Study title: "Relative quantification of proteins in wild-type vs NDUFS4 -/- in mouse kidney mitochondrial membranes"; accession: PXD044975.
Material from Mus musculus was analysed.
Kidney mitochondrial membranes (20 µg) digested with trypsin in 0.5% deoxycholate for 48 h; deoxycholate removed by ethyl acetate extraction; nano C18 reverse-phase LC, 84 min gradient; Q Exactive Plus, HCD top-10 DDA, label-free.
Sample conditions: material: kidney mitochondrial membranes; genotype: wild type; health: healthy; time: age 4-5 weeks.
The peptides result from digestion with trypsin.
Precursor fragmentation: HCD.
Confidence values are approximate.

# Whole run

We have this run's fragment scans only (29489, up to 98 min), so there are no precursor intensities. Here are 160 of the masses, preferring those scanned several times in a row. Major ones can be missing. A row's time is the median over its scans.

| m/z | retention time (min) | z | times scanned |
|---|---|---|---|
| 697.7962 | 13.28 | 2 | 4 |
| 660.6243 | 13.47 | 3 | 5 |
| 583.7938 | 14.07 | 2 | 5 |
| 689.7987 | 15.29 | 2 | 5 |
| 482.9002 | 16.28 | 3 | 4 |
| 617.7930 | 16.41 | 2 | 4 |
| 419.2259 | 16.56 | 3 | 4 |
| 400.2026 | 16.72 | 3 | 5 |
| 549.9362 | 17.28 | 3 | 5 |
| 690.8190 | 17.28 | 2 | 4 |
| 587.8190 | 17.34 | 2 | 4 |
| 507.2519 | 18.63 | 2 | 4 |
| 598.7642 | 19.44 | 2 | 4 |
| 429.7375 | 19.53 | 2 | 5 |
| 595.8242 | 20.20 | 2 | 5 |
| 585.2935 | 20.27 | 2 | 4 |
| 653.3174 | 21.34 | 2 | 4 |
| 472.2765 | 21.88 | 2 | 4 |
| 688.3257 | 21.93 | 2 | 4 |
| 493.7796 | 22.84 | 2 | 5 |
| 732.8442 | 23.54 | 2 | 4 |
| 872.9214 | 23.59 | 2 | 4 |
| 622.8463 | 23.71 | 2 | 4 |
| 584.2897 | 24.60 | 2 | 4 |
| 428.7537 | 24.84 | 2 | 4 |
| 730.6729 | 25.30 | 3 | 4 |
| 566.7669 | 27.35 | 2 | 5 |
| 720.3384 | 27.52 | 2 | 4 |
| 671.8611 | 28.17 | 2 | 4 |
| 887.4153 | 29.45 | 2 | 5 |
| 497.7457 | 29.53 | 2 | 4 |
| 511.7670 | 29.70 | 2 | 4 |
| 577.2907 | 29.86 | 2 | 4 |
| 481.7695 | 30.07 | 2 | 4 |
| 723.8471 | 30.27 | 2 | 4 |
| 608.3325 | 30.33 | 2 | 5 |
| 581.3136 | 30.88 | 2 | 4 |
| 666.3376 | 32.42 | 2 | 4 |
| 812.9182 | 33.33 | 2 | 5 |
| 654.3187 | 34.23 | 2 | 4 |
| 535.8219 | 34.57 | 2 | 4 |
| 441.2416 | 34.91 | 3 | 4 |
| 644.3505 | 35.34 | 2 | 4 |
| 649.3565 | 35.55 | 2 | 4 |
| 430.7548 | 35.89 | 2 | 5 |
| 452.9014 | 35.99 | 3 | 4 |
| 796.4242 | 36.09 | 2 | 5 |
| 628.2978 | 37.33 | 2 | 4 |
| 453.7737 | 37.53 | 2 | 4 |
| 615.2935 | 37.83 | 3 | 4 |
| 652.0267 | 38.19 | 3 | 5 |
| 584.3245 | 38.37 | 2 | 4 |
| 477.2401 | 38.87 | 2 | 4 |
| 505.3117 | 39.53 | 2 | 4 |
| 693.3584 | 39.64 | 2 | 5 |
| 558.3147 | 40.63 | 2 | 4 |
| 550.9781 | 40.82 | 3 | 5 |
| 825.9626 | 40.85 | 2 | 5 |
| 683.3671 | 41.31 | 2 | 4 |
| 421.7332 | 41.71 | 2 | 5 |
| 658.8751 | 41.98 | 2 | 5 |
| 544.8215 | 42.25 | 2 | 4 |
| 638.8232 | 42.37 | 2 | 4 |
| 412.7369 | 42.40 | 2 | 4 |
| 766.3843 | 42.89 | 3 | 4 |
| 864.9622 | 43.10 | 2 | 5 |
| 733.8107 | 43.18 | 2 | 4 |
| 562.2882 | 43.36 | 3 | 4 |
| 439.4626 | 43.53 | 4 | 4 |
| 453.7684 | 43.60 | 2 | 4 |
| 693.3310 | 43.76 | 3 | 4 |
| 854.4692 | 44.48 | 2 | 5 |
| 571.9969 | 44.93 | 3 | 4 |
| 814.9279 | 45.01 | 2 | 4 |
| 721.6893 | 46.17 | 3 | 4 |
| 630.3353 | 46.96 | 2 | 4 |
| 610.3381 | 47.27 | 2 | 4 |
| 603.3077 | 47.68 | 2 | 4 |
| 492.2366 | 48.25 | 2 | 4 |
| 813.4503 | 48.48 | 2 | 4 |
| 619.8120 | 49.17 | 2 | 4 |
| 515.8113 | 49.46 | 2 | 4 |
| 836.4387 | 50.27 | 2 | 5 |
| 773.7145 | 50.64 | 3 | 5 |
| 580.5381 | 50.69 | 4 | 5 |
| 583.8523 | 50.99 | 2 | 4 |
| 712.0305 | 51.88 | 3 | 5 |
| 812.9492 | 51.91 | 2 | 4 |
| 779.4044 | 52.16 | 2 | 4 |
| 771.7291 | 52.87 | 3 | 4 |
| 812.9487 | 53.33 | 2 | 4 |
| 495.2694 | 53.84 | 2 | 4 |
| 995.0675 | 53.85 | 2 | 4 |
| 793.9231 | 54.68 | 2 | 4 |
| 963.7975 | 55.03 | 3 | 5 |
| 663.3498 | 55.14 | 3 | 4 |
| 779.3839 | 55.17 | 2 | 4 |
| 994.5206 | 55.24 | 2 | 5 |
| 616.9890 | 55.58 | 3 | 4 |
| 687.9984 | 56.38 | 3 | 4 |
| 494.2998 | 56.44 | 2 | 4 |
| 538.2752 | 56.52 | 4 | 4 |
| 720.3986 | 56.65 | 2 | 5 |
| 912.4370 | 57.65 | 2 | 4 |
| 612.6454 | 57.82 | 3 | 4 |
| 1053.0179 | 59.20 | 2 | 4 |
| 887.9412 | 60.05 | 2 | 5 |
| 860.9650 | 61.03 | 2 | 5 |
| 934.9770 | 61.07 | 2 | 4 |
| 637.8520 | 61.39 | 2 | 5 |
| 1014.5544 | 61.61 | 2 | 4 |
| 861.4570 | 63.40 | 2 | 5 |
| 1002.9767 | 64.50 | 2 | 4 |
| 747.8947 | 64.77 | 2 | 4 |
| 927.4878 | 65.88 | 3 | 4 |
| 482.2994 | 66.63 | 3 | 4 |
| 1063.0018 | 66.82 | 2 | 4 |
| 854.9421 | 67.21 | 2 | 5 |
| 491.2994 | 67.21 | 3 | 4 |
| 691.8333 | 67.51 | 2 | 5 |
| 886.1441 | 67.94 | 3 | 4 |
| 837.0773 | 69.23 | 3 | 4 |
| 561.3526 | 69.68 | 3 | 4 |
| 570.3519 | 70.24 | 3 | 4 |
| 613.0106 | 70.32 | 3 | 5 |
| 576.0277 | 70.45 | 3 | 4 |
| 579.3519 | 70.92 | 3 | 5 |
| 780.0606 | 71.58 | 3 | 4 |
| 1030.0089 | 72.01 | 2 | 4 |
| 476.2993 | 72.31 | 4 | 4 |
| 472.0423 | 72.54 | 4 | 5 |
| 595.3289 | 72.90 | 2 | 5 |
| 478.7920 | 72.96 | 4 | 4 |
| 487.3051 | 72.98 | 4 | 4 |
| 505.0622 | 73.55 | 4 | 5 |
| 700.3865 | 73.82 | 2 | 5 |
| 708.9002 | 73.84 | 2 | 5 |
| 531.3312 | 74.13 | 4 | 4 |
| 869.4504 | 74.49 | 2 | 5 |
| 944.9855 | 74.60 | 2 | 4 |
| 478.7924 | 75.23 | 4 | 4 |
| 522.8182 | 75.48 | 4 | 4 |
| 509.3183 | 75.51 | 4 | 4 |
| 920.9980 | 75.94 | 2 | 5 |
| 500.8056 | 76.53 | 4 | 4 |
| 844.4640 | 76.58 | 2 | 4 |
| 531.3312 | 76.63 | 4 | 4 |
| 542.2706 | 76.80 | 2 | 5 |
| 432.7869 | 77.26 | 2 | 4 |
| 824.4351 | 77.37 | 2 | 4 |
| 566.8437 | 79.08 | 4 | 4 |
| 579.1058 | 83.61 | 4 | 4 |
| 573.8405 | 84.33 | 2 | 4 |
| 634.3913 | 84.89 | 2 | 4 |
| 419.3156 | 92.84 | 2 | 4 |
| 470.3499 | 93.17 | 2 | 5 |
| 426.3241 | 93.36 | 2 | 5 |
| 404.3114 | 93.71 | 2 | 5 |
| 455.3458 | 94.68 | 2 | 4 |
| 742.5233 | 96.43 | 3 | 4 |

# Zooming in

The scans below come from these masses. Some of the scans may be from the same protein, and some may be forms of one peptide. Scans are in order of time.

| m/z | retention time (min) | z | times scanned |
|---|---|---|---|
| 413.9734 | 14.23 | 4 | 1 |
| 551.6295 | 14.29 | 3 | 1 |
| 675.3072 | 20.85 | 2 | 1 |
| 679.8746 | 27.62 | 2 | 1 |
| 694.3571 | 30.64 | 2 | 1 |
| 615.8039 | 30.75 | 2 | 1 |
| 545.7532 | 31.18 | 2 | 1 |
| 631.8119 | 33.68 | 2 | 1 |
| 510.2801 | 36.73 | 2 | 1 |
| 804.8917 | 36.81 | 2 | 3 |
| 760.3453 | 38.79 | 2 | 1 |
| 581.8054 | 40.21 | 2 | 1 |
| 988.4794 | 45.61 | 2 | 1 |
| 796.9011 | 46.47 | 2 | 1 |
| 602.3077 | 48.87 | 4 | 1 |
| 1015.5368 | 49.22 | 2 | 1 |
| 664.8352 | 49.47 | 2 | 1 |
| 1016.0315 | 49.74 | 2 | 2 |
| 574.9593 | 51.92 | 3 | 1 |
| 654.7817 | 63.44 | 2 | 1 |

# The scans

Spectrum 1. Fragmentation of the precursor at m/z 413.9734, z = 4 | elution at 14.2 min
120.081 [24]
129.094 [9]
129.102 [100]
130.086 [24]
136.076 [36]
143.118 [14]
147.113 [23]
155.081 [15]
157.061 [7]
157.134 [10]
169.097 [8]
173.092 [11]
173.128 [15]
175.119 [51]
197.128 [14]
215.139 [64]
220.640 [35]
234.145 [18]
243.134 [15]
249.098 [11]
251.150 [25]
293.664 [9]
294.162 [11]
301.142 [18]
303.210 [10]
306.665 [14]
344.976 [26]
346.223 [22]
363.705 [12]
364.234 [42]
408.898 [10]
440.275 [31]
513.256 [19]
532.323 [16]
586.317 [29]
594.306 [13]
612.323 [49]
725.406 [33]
Assignments: {"175.119": "y1", "215.139": "a2", "220.640": "y3++", "243.134": "b2", "306.665": "y5++", "408.898": "y11+++", "440.275": "y3", "594.306": "y5-H2O", "612.323": "y5", "725.406": "y6"}
Likeliest peptide: LEAN(deam)GKNSIIGDHKR
How sure: 75%
Next best: LEANGKN(deam)SIIGDHKR - 15%

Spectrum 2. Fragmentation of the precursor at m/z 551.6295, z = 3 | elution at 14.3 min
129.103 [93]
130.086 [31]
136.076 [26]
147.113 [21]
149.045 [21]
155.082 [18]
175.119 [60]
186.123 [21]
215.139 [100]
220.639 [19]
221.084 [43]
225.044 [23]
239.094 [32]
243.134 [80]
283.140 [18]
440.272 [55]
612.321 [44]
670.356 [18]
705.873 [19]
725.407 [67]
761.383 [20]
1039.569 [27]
Assignments: {"175.119": "y1", "186.123": "GK internal", "215.139": "a2", "220.639": "y3++", "243.134": "b2", "440.272": "y3", "612.321": "y5", "670.356": "y12++", "705.873": "y13++", "725.407": "y6", "1039.569": "y9"}
Likeliest peptide: LEAN(deam)GKNSIIGDHKR
How sure: 80%

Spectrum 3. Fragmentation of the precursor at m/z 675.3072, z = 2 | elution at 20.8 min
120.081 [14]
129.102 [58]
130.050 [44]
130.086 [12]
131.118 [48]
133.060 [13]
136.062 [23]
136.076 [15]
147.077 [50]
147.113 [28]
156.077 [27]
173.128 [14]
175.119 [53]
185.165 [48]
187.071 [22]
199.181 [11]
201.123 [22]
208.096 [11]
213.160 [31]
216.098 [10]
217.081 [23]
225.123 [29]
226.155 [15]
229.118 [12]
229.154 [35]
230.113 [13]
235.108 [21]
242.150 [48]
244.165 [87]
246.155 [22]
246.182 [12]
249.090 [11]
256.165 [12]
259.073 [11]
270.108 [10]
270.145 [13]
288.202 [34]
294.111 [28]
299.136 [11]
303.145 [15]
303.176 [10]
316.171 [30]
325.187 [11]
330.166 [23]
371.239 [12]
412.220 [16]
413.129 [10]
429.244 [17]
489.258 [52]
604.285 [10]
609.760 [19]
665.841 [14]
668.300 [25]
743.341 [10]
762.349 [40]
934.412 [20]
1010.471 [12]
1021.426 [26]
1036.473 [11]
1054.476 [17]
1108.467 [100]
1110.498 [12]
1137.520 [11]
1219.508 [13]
Assignments: {"175.119": "y1", "225.123": "b2-NH3", "242.150": "b2", "303.176": "y2", "489.258": "y3", "604.285": "y4", "609.760": "y11-H2O++", "762.349": "y6", "934.412": "y8", "1021.426": "y9", "1108.467": "y10", "1219.508": "y11-NH3"}
Likeliest peptide: IQSSGDSADWQR
How sure: 99%

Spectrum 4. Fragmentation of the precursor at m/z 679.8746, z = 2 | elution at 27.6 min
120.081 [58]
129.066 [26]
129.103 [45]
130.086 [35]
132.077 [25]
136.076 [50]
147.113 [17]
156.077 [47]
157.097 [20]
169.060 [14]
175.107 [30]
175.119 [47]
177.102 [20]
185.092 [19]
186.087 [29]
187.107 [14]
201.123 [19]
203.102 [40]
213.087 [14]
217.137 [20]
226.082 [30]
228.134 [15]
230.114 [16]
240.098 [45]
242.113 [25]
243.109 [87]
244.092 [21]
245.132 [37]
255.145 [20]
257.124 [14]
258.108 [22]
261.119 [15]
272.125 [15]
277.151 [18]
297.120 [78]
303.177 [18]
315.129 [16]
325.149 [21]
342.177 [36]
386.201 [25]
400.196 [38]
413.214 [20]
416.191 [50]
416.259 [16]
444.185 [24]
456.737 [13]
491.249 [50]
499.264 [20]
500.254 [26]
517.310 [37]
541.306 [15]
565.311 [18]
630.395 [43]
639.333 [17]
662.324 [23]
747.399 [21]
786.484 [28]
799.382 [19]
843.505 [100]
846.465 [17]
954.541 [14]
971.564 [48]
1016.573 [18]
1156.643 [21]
Assignments: {"175.107": "a2", "175.119": "y1", "185.092": "b2-H2O", "203.102": "b2", "242.113": "b3-H2O", "243.109": "QGG internal", "303.177": "y2", "342.177": "QGGV internal", "416.259": "y3", "517.310": "y4", "541.306": "y10-H2O++", "630.395": "y5", "786.484": "y7", "843.505": "y8", "954.541": "y9-NH3", "971.564": "y9", "1156.643": "y11"}
Likeliest peptide: TTGQQGGVLTLQR
How sure: 99%

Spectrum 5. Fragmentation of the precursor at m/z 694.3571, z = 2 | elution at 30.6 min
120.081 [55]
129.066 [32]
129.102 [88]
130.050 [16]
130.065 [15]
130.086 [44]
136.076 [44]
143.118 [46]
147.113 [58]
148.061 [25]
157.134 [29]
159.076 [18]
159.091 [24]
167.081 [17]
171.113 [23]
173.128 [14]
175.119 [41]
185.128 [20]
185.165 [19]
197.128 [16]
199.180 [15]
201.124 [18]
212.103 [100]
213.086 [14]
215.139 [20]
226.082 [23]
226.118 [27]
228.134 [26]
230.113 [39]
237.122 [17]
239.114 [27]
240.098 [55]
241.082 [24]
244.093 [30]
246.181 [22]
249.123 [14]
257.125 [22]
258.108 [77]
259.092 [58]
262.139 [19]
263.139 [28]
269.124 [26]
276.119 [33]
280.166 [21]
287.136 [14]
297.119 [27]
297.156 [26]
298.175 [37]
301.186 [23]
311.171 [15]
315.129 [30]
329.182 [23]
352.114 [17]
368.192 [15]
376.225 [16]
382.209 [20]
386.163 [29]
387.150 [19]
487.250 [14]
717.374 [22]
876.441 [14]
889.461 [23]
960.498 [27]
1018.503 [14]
Assignments: {"129.102": "y1-H2O", "130.086": "y1-NH3", "147.113": "y1", "226.082": "b2-H2O", "244.093": "b2", "246.181": "y2", "287.136": "a3", "297.119": "b3-H2O", "315.129": "b3", "889.461": "y8", "960.498": "y9"}
Likeliest peptide: ENALAGNEELTVK
How sure: 99%

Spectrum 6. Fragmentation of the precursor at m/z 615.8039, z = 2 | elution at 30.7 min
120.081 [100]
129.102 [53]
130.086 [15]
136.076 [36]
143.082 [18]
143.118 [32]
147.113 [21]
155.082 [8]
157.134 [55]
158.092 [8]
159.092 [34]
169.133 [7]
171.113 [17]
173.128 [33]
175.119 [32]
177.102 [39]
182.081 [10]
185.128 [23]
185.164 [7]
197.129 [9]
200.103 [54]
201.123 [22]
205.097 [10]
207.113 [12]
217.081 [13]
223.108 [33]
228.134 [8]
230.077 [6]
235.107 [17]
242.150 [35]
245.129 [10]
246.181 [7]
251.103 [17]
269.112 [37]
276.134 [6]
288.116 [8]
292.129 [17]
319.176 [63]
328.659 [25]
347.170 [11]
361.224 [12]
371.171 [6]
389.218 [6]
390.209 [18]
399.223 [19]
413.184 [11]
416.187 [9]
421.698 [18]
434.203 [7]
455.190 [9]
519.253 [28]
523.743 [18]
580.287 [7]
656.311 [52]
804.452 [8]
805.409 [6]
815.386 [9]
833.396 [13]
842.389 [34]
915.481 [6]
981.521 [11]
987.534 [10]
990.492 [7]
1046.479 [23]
Assignments: {"120.081": "imm F", "143.118": "LG-CO internal", "157.134": "a2", "158.092": "y1-NH3", "159.092": "imm W", "171.113": "LG internal", "175.119": "y1", "177.102": "GF-CO internal", "185.128": "b2", "205.097": "GF internal", "242.150": "b3", "328.659": "y5++", "361.224": "a4", "389.218": "b4", "390.209": "y3", "413.184": "y6-NH3++", "421.698": "y6++", "519.253": "y4", "523.743": "y8++", "580.287": "y9++", "656.311": "y5", "842.389": "y6", "1046.479": "y8"}
Likeliest peptide: ALGFWHEQSR
How sure: 99%

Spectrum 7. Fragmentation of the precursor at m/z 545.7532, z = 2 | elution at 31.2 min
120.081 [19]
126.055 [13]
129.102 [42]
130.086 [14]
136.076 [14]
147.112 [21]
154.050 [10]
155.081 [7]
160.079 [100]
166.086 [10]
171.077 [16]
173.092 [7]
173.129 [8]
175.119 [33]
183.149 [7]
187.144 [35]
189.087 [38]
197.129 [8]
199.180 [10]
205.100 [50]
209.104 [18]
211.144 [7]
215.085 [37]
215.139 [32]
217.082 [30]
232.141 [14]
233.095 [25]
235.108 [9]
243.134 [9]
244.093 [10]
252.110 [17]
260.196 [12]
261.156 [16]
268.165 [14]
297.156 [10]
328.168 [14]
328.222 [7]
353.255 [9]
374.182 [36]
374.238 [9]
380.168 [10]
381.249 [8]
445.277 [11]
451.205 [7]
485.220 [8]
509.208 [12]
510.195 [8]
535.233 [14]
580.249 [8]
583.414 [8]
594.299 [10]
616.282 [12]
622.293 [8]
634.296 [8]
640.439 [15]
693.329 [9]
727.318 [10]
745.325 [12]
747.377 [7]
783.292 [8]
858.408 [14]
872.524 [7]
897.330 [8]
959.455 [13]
Assignments: {"120.081": "imm F", "166.086": "y1", "205.100": "a2", "215.085": "b2-H2O", "233.095": "b2", "328.168": "b3-H2O", "374.182": "y3", "380.168": "NQH internal", "451.205": "NQHA internal", "509.208": "ENQH internal", "616.282": "y5", "727.318": "y6-H2O", "745.325": "y6", "858.408": "y7", "959.455": "y8"}
Likeliest peptide: MTLENQHAF
How sure: 99%

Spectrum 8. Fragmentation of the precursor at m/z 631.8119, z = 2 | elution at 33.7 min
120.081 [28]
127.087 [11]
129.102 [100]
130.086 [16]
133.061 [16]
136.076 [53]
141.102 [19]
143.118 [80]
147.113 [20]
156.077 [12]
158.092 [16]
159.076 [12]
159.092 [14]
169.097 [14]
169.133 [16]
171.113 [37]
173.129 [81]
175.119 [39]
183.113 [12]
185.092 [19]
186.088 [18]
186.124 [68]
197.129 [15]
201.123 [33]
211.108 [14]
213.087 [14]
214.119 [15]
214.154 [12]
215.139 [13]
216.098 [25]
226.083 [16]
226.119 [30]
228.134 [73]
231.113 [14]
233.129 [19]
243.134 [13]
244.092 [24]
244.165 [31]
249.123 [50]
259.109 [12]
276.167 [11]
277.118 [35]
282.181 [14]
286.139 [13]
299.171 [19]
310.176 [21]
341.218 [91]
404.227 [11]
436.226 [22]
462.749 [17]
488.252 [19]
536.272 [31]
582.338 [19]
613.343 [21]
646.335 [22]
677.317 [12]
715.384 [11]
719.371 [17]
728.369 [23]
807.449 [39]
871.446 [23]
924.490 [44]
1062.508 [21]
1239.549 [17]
Assignments: {"158.092": "y1-NH3", "173.129": "a2", "175.119": "y1", "183.113": "b2-H2O", "201.123": "b2", "276.167": "y2", "719.371": "y6", "1062.508": "y9"}
Likeliest peptide: SIDDINLSETR
How sure: 45%

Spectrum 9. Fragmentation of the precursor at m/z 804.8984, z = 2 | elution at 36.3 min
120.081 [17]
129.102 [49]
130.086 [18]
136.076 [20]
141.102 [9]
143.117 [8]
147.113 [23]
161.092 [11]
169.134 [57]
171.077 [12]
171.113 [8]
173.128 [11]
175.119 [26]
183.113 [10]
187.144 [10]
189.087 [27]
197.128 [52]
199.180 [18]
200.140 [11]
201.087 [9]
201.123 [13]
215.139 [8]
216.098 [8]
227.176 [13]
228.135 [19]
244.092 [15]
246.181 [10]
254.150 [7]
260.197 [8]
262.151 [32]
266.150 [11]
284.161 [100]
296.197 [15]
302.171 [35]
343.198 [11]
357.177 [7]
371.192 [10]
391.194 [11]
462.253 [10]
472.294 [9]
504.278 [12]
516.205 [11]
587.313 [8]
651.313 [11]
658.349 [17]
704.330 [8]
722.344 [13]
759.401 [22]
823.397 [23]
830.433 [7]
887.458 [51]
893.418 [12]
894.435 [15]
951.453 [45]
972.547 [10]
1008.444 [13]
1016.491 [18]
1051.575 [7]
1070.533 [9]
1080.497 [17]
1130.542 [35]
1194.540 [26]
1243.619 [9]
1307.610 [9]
Assignments: {"161.092": "a2", "171.077": "b2-H2O", "173.128": "SI-CO internal", "175.119": "y1", "183.113": "SI-H2O internal", "189.087": "b2", "199.180": "IL-CO internal", "200.140": "LN-CO internal", "201.123": "SI internal", "216.098": "NE-CO internal", "227.176": "IL internal", "228.135": "LN internal", "244.092": "NE internal", "262.151": "y2", "284.161": "b3-H2O", "302.171": "b3", "357.177": "LNE internal", "391.194": "y3", "504.278": "y4", "587.313": "y5-CH4SO", "651.313": "y5", "658.349": "y6-CH4SO", "722.344": "y6", "759.401": "y7-CH4SO", "823.397": "y7", "830.433": "y8-CH4SO", "887.458": "y9-CH4SO", "894.435": "y8", "951.453": "y9", "1080.497": "y10", "1130.542": "y11-CH4SO", "1194.540": "y11", "1243.619": "y12-CH4SO"}
Likeliest peptide: TSILNEGATAM(ox)LESR
How sure: 99%

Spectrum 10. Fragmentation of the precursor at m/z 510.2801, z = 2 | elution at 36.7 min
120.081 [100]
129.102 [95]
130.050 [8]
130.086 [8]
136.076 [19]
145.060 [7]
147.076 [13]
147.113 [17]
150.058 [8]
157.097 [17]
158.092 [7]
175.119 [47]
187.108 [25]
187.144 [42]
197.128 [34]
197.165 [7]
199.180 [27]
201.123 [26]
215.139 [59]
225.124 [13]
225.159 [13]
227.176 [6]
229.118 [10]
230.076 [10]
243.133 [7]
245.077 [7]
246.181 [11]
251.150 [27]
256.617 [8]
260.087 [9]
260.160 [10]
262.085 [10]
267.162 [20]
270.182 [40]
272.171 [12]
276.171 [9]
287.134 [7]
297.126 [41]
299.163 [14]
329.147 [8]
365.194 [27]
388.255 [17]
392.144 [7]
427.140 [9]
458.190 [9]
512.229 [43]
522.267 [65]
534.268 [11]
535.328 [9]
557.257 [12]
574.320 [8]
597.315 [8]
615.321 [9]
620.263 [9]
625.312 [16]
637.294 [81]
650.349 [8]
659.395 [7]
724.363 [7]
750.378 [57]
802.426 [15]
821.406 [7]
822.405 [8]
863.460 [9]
Assignments: {"120.081": "imm F", "129.102": "a2", "157.097": "b2", "158.092": "y1-NH3", "175.119": "y1", "199.180": "IL-CO internal", "201.123": "LN(deam)-CO internal", "227.176": "IL internal", "229.118": "LN(deam) internal", "270.182": "b3", "287.134": "y2-NH3", "522.267": "y4", "620.263": "y5-NH3", "637.294": "y5", "750.378": "y6", "863.460": "y7"}
Likeliest peptide: GVILN(deam)AFER
How sure: 99%

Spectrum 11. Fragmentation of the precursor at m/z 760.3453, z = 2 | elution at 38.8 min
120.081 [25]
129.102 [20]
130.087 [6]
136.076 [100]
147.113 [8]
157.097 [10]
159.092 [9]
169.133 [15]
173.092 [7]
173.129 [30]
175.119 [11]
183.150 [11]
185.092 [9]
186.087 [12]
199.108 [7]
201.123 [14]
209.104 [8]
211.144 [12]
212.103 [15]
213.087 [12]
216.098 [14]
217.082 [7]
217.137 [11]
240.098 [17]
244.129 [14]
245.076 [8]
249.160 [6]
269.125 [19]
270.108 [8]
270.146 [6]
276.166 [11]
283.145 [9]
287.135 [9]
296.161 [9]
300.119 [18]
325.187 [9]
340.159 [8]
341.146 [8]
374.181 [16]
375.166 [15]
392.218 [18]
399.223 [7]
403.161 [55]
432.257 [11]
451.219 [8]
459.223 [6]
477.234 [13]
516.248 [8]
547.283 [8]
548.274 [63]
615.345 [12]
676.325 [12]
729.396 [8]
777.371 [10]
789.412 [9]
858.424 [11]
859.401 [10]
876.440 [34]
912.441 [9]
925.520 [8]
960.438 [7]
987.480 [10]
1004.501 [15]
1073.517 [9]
Assignments: {"120.081": "imm F", "186.087": "b2", "269.125": "b3-H2O", "270.108": "b3-NH3", "287.135": "b3", "340.159": "b4-H2O", "341.146": "b4-NH3", "374.181": "y3", "859.401": "y7", "960.438": "y8"}
Likeliest peptide: ANTAAMTLEN(deam)QHAF
How sure: 65%
Next best: ANTAAMTLENQ(deam)HAF - 5%
The doubt is over which residue is modified.

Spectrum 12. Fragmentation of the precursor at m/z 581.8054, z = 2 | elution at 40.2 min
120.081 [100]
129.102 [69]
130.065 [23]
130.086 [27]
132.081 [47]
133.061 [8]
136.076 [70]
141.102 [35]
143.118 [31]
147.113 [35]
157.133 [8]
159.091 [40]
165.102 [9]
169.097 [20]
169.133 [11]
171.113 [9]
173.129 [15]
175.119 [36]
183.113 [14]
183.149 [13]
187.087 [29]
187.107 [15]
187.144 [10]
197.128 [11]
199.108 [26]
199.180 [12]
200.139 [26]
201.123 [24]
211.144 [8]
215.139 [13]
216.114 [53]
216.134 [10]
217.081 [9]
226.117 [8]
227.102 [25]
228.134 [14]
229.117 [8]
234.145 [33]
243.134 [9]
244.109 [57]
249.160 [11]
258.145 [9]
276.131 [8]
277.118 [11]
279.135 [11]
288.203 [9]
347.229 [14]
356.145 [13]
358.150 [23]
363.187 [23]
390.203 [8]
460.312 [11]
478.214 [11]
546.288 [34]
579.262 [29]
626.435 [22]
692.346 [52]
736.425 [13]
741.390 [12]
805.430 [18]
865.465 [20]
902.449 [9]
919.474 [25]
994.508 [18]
Assignments: {"120.081": "imm F", "129.102": "y1-H2O", "130.086": "y1-NH3", "141.102": "a2", "147.113": "y1", "169.097": "b2", "216.134": "y2-H2O", "234.145": "y2", "347.229": "y3", "356.145": "PEE internal", "390.203": "FEL internal", "460.312": "y4", "546.288": "y9++", "736.425": "y6", "865.465": "y7", "994.508": "y8"}
Likeliest peptide: APEEFELLSK
How sure: 99%

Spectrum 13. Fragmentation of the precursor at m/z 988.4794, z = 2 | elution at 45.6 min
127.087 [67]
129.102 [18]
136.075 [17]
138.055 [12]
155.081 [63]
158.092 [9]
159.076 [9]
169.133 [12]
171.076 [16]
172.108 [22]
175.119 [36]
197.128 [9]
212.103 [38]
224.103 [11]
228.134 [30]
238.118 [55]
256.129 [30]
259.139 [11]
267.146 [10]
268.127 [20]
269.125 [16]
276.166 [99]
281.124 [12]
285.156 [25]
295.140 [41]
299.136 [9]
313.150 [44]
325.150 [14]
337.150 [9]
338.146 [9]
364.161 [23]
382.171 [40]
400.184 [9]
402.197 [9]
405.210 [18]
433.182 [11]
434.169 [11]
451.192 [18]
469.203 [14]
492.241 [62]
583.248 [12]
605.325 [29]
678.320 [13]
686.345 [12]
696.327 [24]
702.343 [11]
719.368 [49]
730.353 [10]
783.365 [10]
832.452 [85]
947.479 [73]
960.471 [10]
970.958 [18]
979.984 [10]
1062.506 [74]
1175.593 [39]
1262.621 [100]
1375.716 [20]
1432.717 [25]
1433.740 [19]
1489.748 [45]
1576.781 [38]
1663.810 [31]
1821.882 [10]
Assignments: {"127.087": "a2", "155.081": "b2", "158.092": "y1-NH3", "159.076": "GT internal", "175.119": "y1", "212.103": "b3", "228.134": "IN internal", "238.118": "PGT-H2O internal", "256.129": "PGT internal", "259.139": "y2-NH3", "276.166": "y2", "285.156": "a4", "295.140": "b4-H2O", "313.150": "b4", "382.171": "b5-H2O", "400.184": "b5", "405.210": "y3", "469.203": "b6-H2O", "492.241": "y4", "583.248": "b8-H2O", "605.325": "y5", "696.327": "b9-H2O", "702.343": "y6-NH3", "719.368": "y6", "783.365": "b10-H2O", "832.452": "y7", "947.479": "y8", "1062.506": "y9", "1175.593": "y10", "1262.621": "y11", "1375.716": "y12", "1432.717": "y13", "1489.748": "y14", "1576.781": "y15", "1663.810": "y16", "1821.882": "y18"}
Likeliest peptide: GPGTSSGGLSIDDINLSETR
How sure: 99%

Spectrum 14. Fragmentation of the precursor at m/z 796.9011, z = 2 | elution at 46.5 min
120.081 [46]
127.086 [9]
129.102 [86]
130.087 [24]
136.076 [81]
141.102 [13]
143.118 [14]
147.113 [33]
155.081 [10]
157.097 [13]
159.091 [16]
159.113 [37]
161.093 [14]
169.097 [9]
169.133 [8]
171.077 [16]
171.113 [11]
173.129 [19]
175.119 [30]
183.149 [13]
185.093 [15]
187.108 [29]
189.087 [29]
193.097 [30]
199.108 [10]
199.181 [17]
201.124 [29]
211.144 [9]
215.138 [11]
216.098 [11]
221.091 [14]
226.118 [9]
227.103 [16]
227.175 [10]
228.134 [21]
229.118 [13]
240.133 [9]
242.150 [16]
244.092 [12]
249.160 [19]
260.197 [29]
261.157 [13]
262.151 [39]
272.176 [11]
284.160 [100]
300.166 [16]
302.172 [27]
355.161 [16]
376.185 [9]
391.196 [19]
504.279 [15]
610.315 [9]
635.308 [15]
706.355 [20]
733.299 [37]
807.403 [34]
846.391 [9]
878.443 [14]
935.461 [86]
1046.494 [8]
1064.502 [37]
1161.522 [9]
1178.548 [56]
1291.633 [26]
Relative to scan 9, this peptide measures about 15.99 Da lighter. Recurring here: scan 9's b2, b3, y1, y2, y3 and y4. Moved by the same mass: that scan's y6 to 706.355, y7 to 807.403, y8 to 878.443, y9 to 935.461, y10 to 1064.502.
Assignments: {"161.093": "a2", "171.077": "b2-H2O", "173.129": "SI-CO internal", "175.119": "y1", "189.087": "b2", "199.181": "IL-CO internal", "201.124": "SI internal", "216.098": "NE-CO internal", "227.175": "IL internal", "228.134": "LN internal", "244.092": "NE internal", "262.151": "y2", "284.160": "b3-H2O", "302.172": "b3", "391.196": "y3", "504.279": "y4", "706.355": "y6", "807.403": "y7", "878.443": "y8", "935.461": "y9", "1046.494": "y10-H2O", "1064.502": "y10", "1161.522": "y11-NH3", "1178.548": "y11", "1291.633": "y12"}
Likeliest peptide: TSILNEGATAMLESR
How sure: 99%

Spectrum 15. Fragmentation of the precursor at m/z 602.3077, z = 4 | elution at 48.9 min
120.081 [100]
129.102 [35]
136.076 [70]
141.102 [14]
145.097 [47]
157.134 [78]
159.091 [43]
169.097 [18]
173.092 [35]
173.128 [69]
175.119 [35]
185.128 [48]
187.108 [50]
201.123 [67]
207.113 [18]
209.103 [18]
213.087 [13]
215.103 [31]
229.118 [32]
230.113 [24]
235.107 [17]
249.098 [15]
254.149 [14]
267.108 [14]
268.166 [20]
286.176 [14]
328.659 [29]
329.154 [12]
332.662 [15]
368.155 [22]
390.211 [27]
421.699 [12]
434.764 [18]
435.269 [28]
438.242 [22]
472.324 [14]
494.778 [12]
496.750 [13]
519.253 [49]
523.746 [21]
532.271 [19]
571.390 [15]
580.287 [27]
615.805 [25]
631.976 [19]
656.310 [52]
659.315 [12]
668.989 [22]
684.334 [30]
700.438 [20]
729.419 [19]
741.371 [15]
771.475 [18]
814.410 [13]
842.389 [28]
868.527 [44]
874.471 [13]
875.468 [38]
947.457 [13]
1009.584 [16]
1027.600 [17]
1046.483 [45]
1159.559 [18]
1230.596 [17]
Relative to scan 6, this peptide measures about 1175.61 Da heavier. The peaks in common include that scan's y4, y5, y5++, y6, y6++, y8, y8++ and y9++.
Assignments: {"120.081": "imm F", "145.097": "AT-CO internal", "157.134": "a2", "159.091": "imm W", "173.092": "AT internal", "173.128": "TV-CO internal", "175.119": "y1", "185.128": "b2", "201.123": "TV internal", "209.103": "HA internal", "249.098": "HE-H2O internal", "267.108": "HE internal", "268.166": "b3-H2O", "286.176": "b3", "328.659": "y5++", "390.211": "y3", "421.699": "y6++", "435.269": "LHAL internal", "519.253": "y4", "523.746": "y8++", "580.287": "y9++", "615.805": "y10++", "631.976": "y15+++", "656.310": "y5", "684.334": "y11++", "741.371": "y18+++", "814.410": "y13++", "842.389": "y6", "947.457": "y15++", "1046.483": "y8", "1159.559": "y9", "1230.596": "y10"}
Likeliest peptide: IATVQHEFLHALGFWHEQSR
How sure: 99%

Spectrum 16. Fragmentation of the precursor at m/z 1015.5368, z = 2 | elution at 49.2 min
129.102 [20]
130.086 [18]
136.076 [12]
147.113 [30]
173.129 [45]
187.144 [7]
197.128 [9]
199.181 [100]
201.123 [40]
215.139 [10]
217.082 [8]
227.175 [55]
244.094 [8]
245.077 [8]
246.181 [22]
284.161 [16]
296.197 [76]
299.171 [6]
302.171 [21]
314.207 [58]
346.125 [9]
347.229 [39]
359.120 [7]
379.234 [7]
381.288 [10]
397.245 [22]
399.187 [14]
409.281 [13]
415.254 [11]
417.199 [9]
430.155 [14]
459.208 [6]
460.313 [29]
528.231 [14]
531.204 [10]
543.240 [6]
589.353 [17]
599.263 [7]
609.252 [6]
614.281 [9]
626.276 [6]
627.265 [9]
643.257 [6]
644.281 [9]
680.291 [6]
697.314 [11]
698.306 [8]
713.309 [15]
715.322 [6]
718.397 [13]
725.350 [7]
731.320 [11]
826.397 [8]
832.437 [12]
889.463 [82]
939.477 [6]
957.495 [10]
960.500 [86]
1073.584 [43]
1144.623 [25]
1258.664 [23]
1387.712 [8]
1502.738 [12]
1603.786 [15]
Against scan 5, the neutral mass is about 642.36 Da heavier. The peaks in common include that scan's y1, y2, y8 and y9. Shifted by that mass: that scan's b3 to 957.495 (b9 here).
Assignments: {"129.102": "y1-H2O", "130.086": "y1-NH3", "147.113": "y1", "173.129": "IS-CO internal", "187.144": "LT-CO internal", "197.128": "LT-H2O internal", "199.181": "a2", "201.123": "IS internal", "215.139": "LT internal", "217.082": "TD internal", "227.175": "b2", "244.094": "EN internal", "245.077": "DE internal", "246.181": "y2", "284.161": "SLT-H2O internal", "296.197": "b3-H2O", "299.171": "NAL internal", "302.171": "SLT internal", "314.207": "b3", "346.125": "TDE internal", "347.229": "y3", "359.120": "DEN internal", "409.281": "b4-H2O", "415.254": "ISLT internal", "417.199": "SLTD internal", "430.155": "DENA internal", "459.208": "LTDE internal", "460.313": "y4", "589.353": "y5", "718.397": "y6", "832.437": "y7", "889.463": "y8", "939.477": "b9-H2O", "957.495": "b9", "960.500": "y9", "1073.584": "y10", "1144.623": "y11", "1258.664": "y12", "1387.712": "y13", "1502.738": "y14", "1603.786": "y15"}
Likeliest peptide: LISLTDENALAGNEELTVK
How sure: 99%

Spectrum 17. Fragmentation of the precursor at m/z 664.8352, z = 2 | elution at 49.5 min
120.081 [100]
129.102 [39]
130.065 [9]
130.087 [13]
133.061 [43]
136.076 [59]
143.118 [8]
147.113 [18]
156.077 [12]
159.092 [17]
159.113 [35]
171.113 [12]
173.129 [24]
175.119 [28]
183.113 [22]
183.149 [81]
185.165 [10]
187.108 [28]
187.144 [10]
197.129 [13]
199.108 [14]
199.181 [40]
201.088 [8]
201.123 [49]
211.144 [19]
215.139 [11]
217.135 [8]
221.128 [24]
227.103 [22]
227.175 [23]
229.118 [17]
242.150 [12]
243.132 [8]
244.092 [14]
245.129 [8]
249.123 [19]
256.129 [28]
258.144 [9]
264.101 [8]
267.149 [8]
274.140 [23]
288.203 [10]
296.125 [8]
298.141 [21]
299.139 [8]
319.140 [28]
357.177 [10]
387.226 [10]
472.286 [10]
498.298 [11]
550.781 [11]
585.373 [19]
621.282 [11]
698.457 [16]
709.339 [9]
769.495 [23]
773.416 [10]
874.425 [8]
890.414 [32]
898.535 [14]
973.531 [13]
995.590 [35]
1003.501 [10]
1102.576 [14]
Assignments: {"136.076": "imm Y", "159.092": "imm W", "201.123": "a2", "229.118": "b2", "319.140": "y2", "550.781": "y9++", "890.414": "y7", "1003.501": "y8"}
Likeliest peptide: EVPIGSWQLHY
How sure: 65%

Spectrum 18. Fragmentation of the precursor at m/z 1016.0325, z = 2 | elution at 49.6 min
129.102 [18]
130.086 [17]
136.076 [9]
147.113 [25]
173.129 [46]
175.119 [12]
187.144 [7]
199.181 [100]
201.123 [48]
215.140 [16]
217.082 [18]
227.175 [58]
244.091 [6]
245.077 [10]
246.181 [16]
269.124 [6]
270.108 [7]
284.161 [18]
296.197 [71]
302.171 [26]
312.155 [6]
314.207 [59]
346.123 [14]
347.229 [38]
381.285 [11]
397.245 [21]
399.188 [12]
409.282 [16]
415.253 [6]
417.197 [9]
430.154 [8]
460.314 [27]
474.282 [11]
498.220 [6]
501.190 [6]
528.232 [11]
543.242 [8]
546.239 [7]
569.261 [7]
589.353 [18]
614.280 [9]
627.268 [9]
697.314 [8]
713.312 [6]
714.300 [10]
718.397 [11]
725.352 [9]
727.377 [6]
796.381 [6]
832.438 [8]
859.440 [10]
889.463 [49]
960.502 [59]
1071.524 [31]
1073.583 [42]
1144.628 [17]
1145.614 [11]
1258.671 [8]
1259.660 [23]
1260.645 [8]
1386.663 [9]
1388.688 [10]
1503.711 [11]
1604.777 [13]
Relative to scan 16, this peptide measures about 0.99 Da heavier. Recurring here: that scan's y4, y5, y6, y7, y8, y9, y10 and y11. Shifted by that mass: scan 16's y12 to 1259.660, y13 to 1388.688, y14 to 1503.711, y15 to 1604.777.
Assignments: {"129.102": "y1-H2O", "130.086": "y1-NH3", "147.113": "y1", "173.129": "IS-CO internal", "187.144": "LT-CO internal", "199.181": "a2", "201.123": "IS internal", "215.140": "LT internal", "217.082": "TD internal", "227.175": "b2", "244.091": "NE internal", "245.077": "DE internal", "246.181": "y2", "284.161": "SLT-H2O internal", "296.197": "b3-H2O", "302.171": "SLT internal", "314.207": "b3", "346.123": "TDE internal", "347.229": "y3", "409.282": "b4-H2O", "415.253": "ISLT internal", "417.197": "SLTD internal", "430.154": "GNEE internal", "460.314": "y4", "589.353": "y5", "718.397": "y6", "832.438": "y7", "859.440": "y16++", "889.463": "y8", "960.502": "y9", "1073.583": "y10", "1144.628": "y11", "1259.660": "y12", "1388.688": "y13", "1503.711": "y14", "1604.777": "y15"}
Likeliest peptide: LISLTDEN(deam)ALAGNEELTVK
How sure: 98%

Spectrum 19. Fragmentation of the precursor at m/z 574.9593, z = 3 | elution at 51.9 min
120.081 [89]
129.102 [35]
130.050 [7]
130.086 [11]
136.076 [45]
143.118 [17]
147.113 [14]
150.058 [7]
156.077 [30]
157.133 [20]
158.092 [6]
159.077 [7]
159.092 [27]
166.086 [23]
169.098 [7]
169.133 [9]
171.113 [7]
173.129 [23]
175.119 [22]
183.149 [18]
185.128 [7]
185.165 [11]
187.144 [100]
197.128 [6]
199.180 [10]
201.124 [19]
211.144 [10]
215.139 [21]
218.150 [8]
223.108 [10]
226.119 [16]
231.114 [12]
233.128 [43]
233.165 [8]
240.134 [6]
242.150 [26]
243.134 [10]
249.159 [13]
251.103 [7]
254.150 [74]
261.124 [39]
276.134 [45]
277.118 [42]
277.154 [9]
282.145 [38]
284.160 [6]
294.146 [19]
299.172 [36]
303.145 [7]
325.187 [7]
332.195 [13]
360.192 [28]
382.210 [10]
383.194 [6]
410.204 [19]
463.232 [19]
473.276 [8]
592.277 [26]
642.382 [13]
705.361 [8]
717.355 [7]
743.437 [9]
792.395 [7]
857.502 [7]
Assignments: {"129.102": "y1-H2O", "130.086": "y1-NH3", "136.076": "imm Y", "147.113": "y1", "187.144": "a2", "197.128": "b2-H2O", "201.124": "y2-NH3", "215.139": "b2", "218.150": "y2", "332.195": "y3", "360.192": "PYV internal", "463.232": "y4", "473.276": "IPYV internal", "592.277": "y5", "705.361": "y6", "792.395": "y7"}
Likeliest peptide: TIPYVLEDSLEMNAK
How sure: 99%

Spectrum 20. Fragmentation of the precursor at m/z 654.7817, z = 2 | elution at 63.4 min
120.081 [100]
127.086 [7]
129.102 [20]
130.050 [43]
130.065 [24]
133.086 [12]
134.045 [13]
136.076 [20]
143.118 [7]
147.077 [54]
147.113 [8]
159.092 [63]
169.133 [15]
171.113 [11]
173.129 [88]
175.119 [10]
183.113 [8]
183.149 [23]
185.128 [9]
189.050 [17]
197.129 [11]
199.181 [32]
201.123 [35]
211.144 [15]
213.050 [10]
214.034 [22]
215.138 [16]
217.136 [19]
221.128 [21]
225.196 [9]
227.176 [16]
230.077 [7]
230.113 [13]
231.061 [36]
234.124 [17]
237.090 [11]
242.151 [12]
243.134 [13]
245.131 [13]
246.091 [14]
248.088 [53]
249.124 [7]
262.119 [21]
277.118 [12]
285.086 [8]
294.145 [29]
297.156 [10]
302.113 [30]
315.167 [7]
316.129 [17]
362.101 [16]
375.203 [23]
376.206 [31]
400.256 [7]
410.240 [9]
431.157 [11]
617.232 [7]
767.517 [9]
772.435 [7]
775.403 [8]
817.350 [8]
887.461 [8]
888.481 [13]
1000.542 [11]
Assignments: {"134.045": "y1", "159.092": "imm W", "173.129": "a2", "183.113": "b2-H2O", "201.123": "b2", "230.077": "y2-H2O", "231.061": "y2-NH3", "248.088": "y2", "362.101": "y3-NH3", "431.157": "DWE internal", "617.232": "WDWE internal", "817.350": "b6"}
Likeliest peptide: TVWDWELMND
How sure: 75%

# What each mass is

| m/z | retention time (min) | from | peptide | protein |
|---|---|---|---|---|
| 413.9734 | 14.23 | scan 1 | LEAN(deam)GKNSIIGDHKR (uncertain) | Mep1b |
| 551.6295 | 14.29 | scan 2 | LEAN(deam)GKNSIIGDHKR (uncertain) | Mep1b, if the peptide is right |
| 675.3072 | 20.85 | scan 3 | IQSSGDSADWQR | Mep1b |
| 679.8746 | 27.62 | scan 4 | TTGQQGGVLTLQR | Mep1b |
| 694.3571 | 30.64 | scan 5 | ENALAGNEELTVK | Hsp90b1 |
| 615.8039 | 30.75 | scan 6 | ALGFWHEQSR | Mep1b |
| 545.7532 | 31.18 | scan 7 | MTLENQHAF | Mep1b |
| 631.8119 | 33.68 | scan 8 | SIDDINLSETR (only a guess) | Mep1b, if the peptide is right |
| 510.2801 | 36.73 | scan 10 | GVILN(deam)AFER | Mep1b |
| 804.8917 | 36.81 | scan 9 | TSILNEGATAM(ox)LESR | Mep1b |
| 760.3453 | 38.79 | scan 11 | ANTAAMTLEN(deam)QHAF (uncertain) | Mep1b, if the peptide is right |
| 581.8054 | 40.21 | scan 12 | APEEFELLSK | Tmlhe |
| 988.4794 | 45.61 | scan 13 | GPGTSSGGLSIDDINLSETR | Mep1b |
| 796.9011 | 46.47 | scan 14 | TSILNEGATAMLESR | Mep1b |
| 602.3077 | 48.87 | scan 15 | IATVQHEFLHALGFWHEQSR | Mep1b |
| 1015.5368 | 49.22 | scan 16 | LISLTDENALAGNEELTVK | Hsp90b1 |
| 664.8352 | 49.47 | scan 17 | EVPIGSWQLHY (uncertain) | Mep1b, if the peptide is right |
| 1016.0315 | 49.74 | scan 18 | LISLTDEN(deam)ALAGNEELTVK | Hsp90b1 |
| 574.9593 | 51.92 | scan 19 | TIPYVLEDSLEMNAK | Mep1b |
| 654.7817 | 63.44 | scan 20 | TVWDWELMND (uncertain) | Hsp90b1, if the peptide is right |

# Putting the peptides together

- Scans 1, 3, 4, 6, 7, 9, 10, 13, 14, 15 and 19: 10 peptides of Meprin A subunit beta (Mep1b, Q61847). These scans cover residues 57-71, 75-98, 148-167, 277-288, 317-331, 364-376, 408-427 and 696-704 of its 704 residues. Scans 2, 8, 11 and 17 may belong here too.
- Scans 5, 16 and 18: 2 peptides of Endoplasmin (Hsp90b1, P08113). These scans cover residues 117-135 of its 802 residues. Scan 20 may belong here too.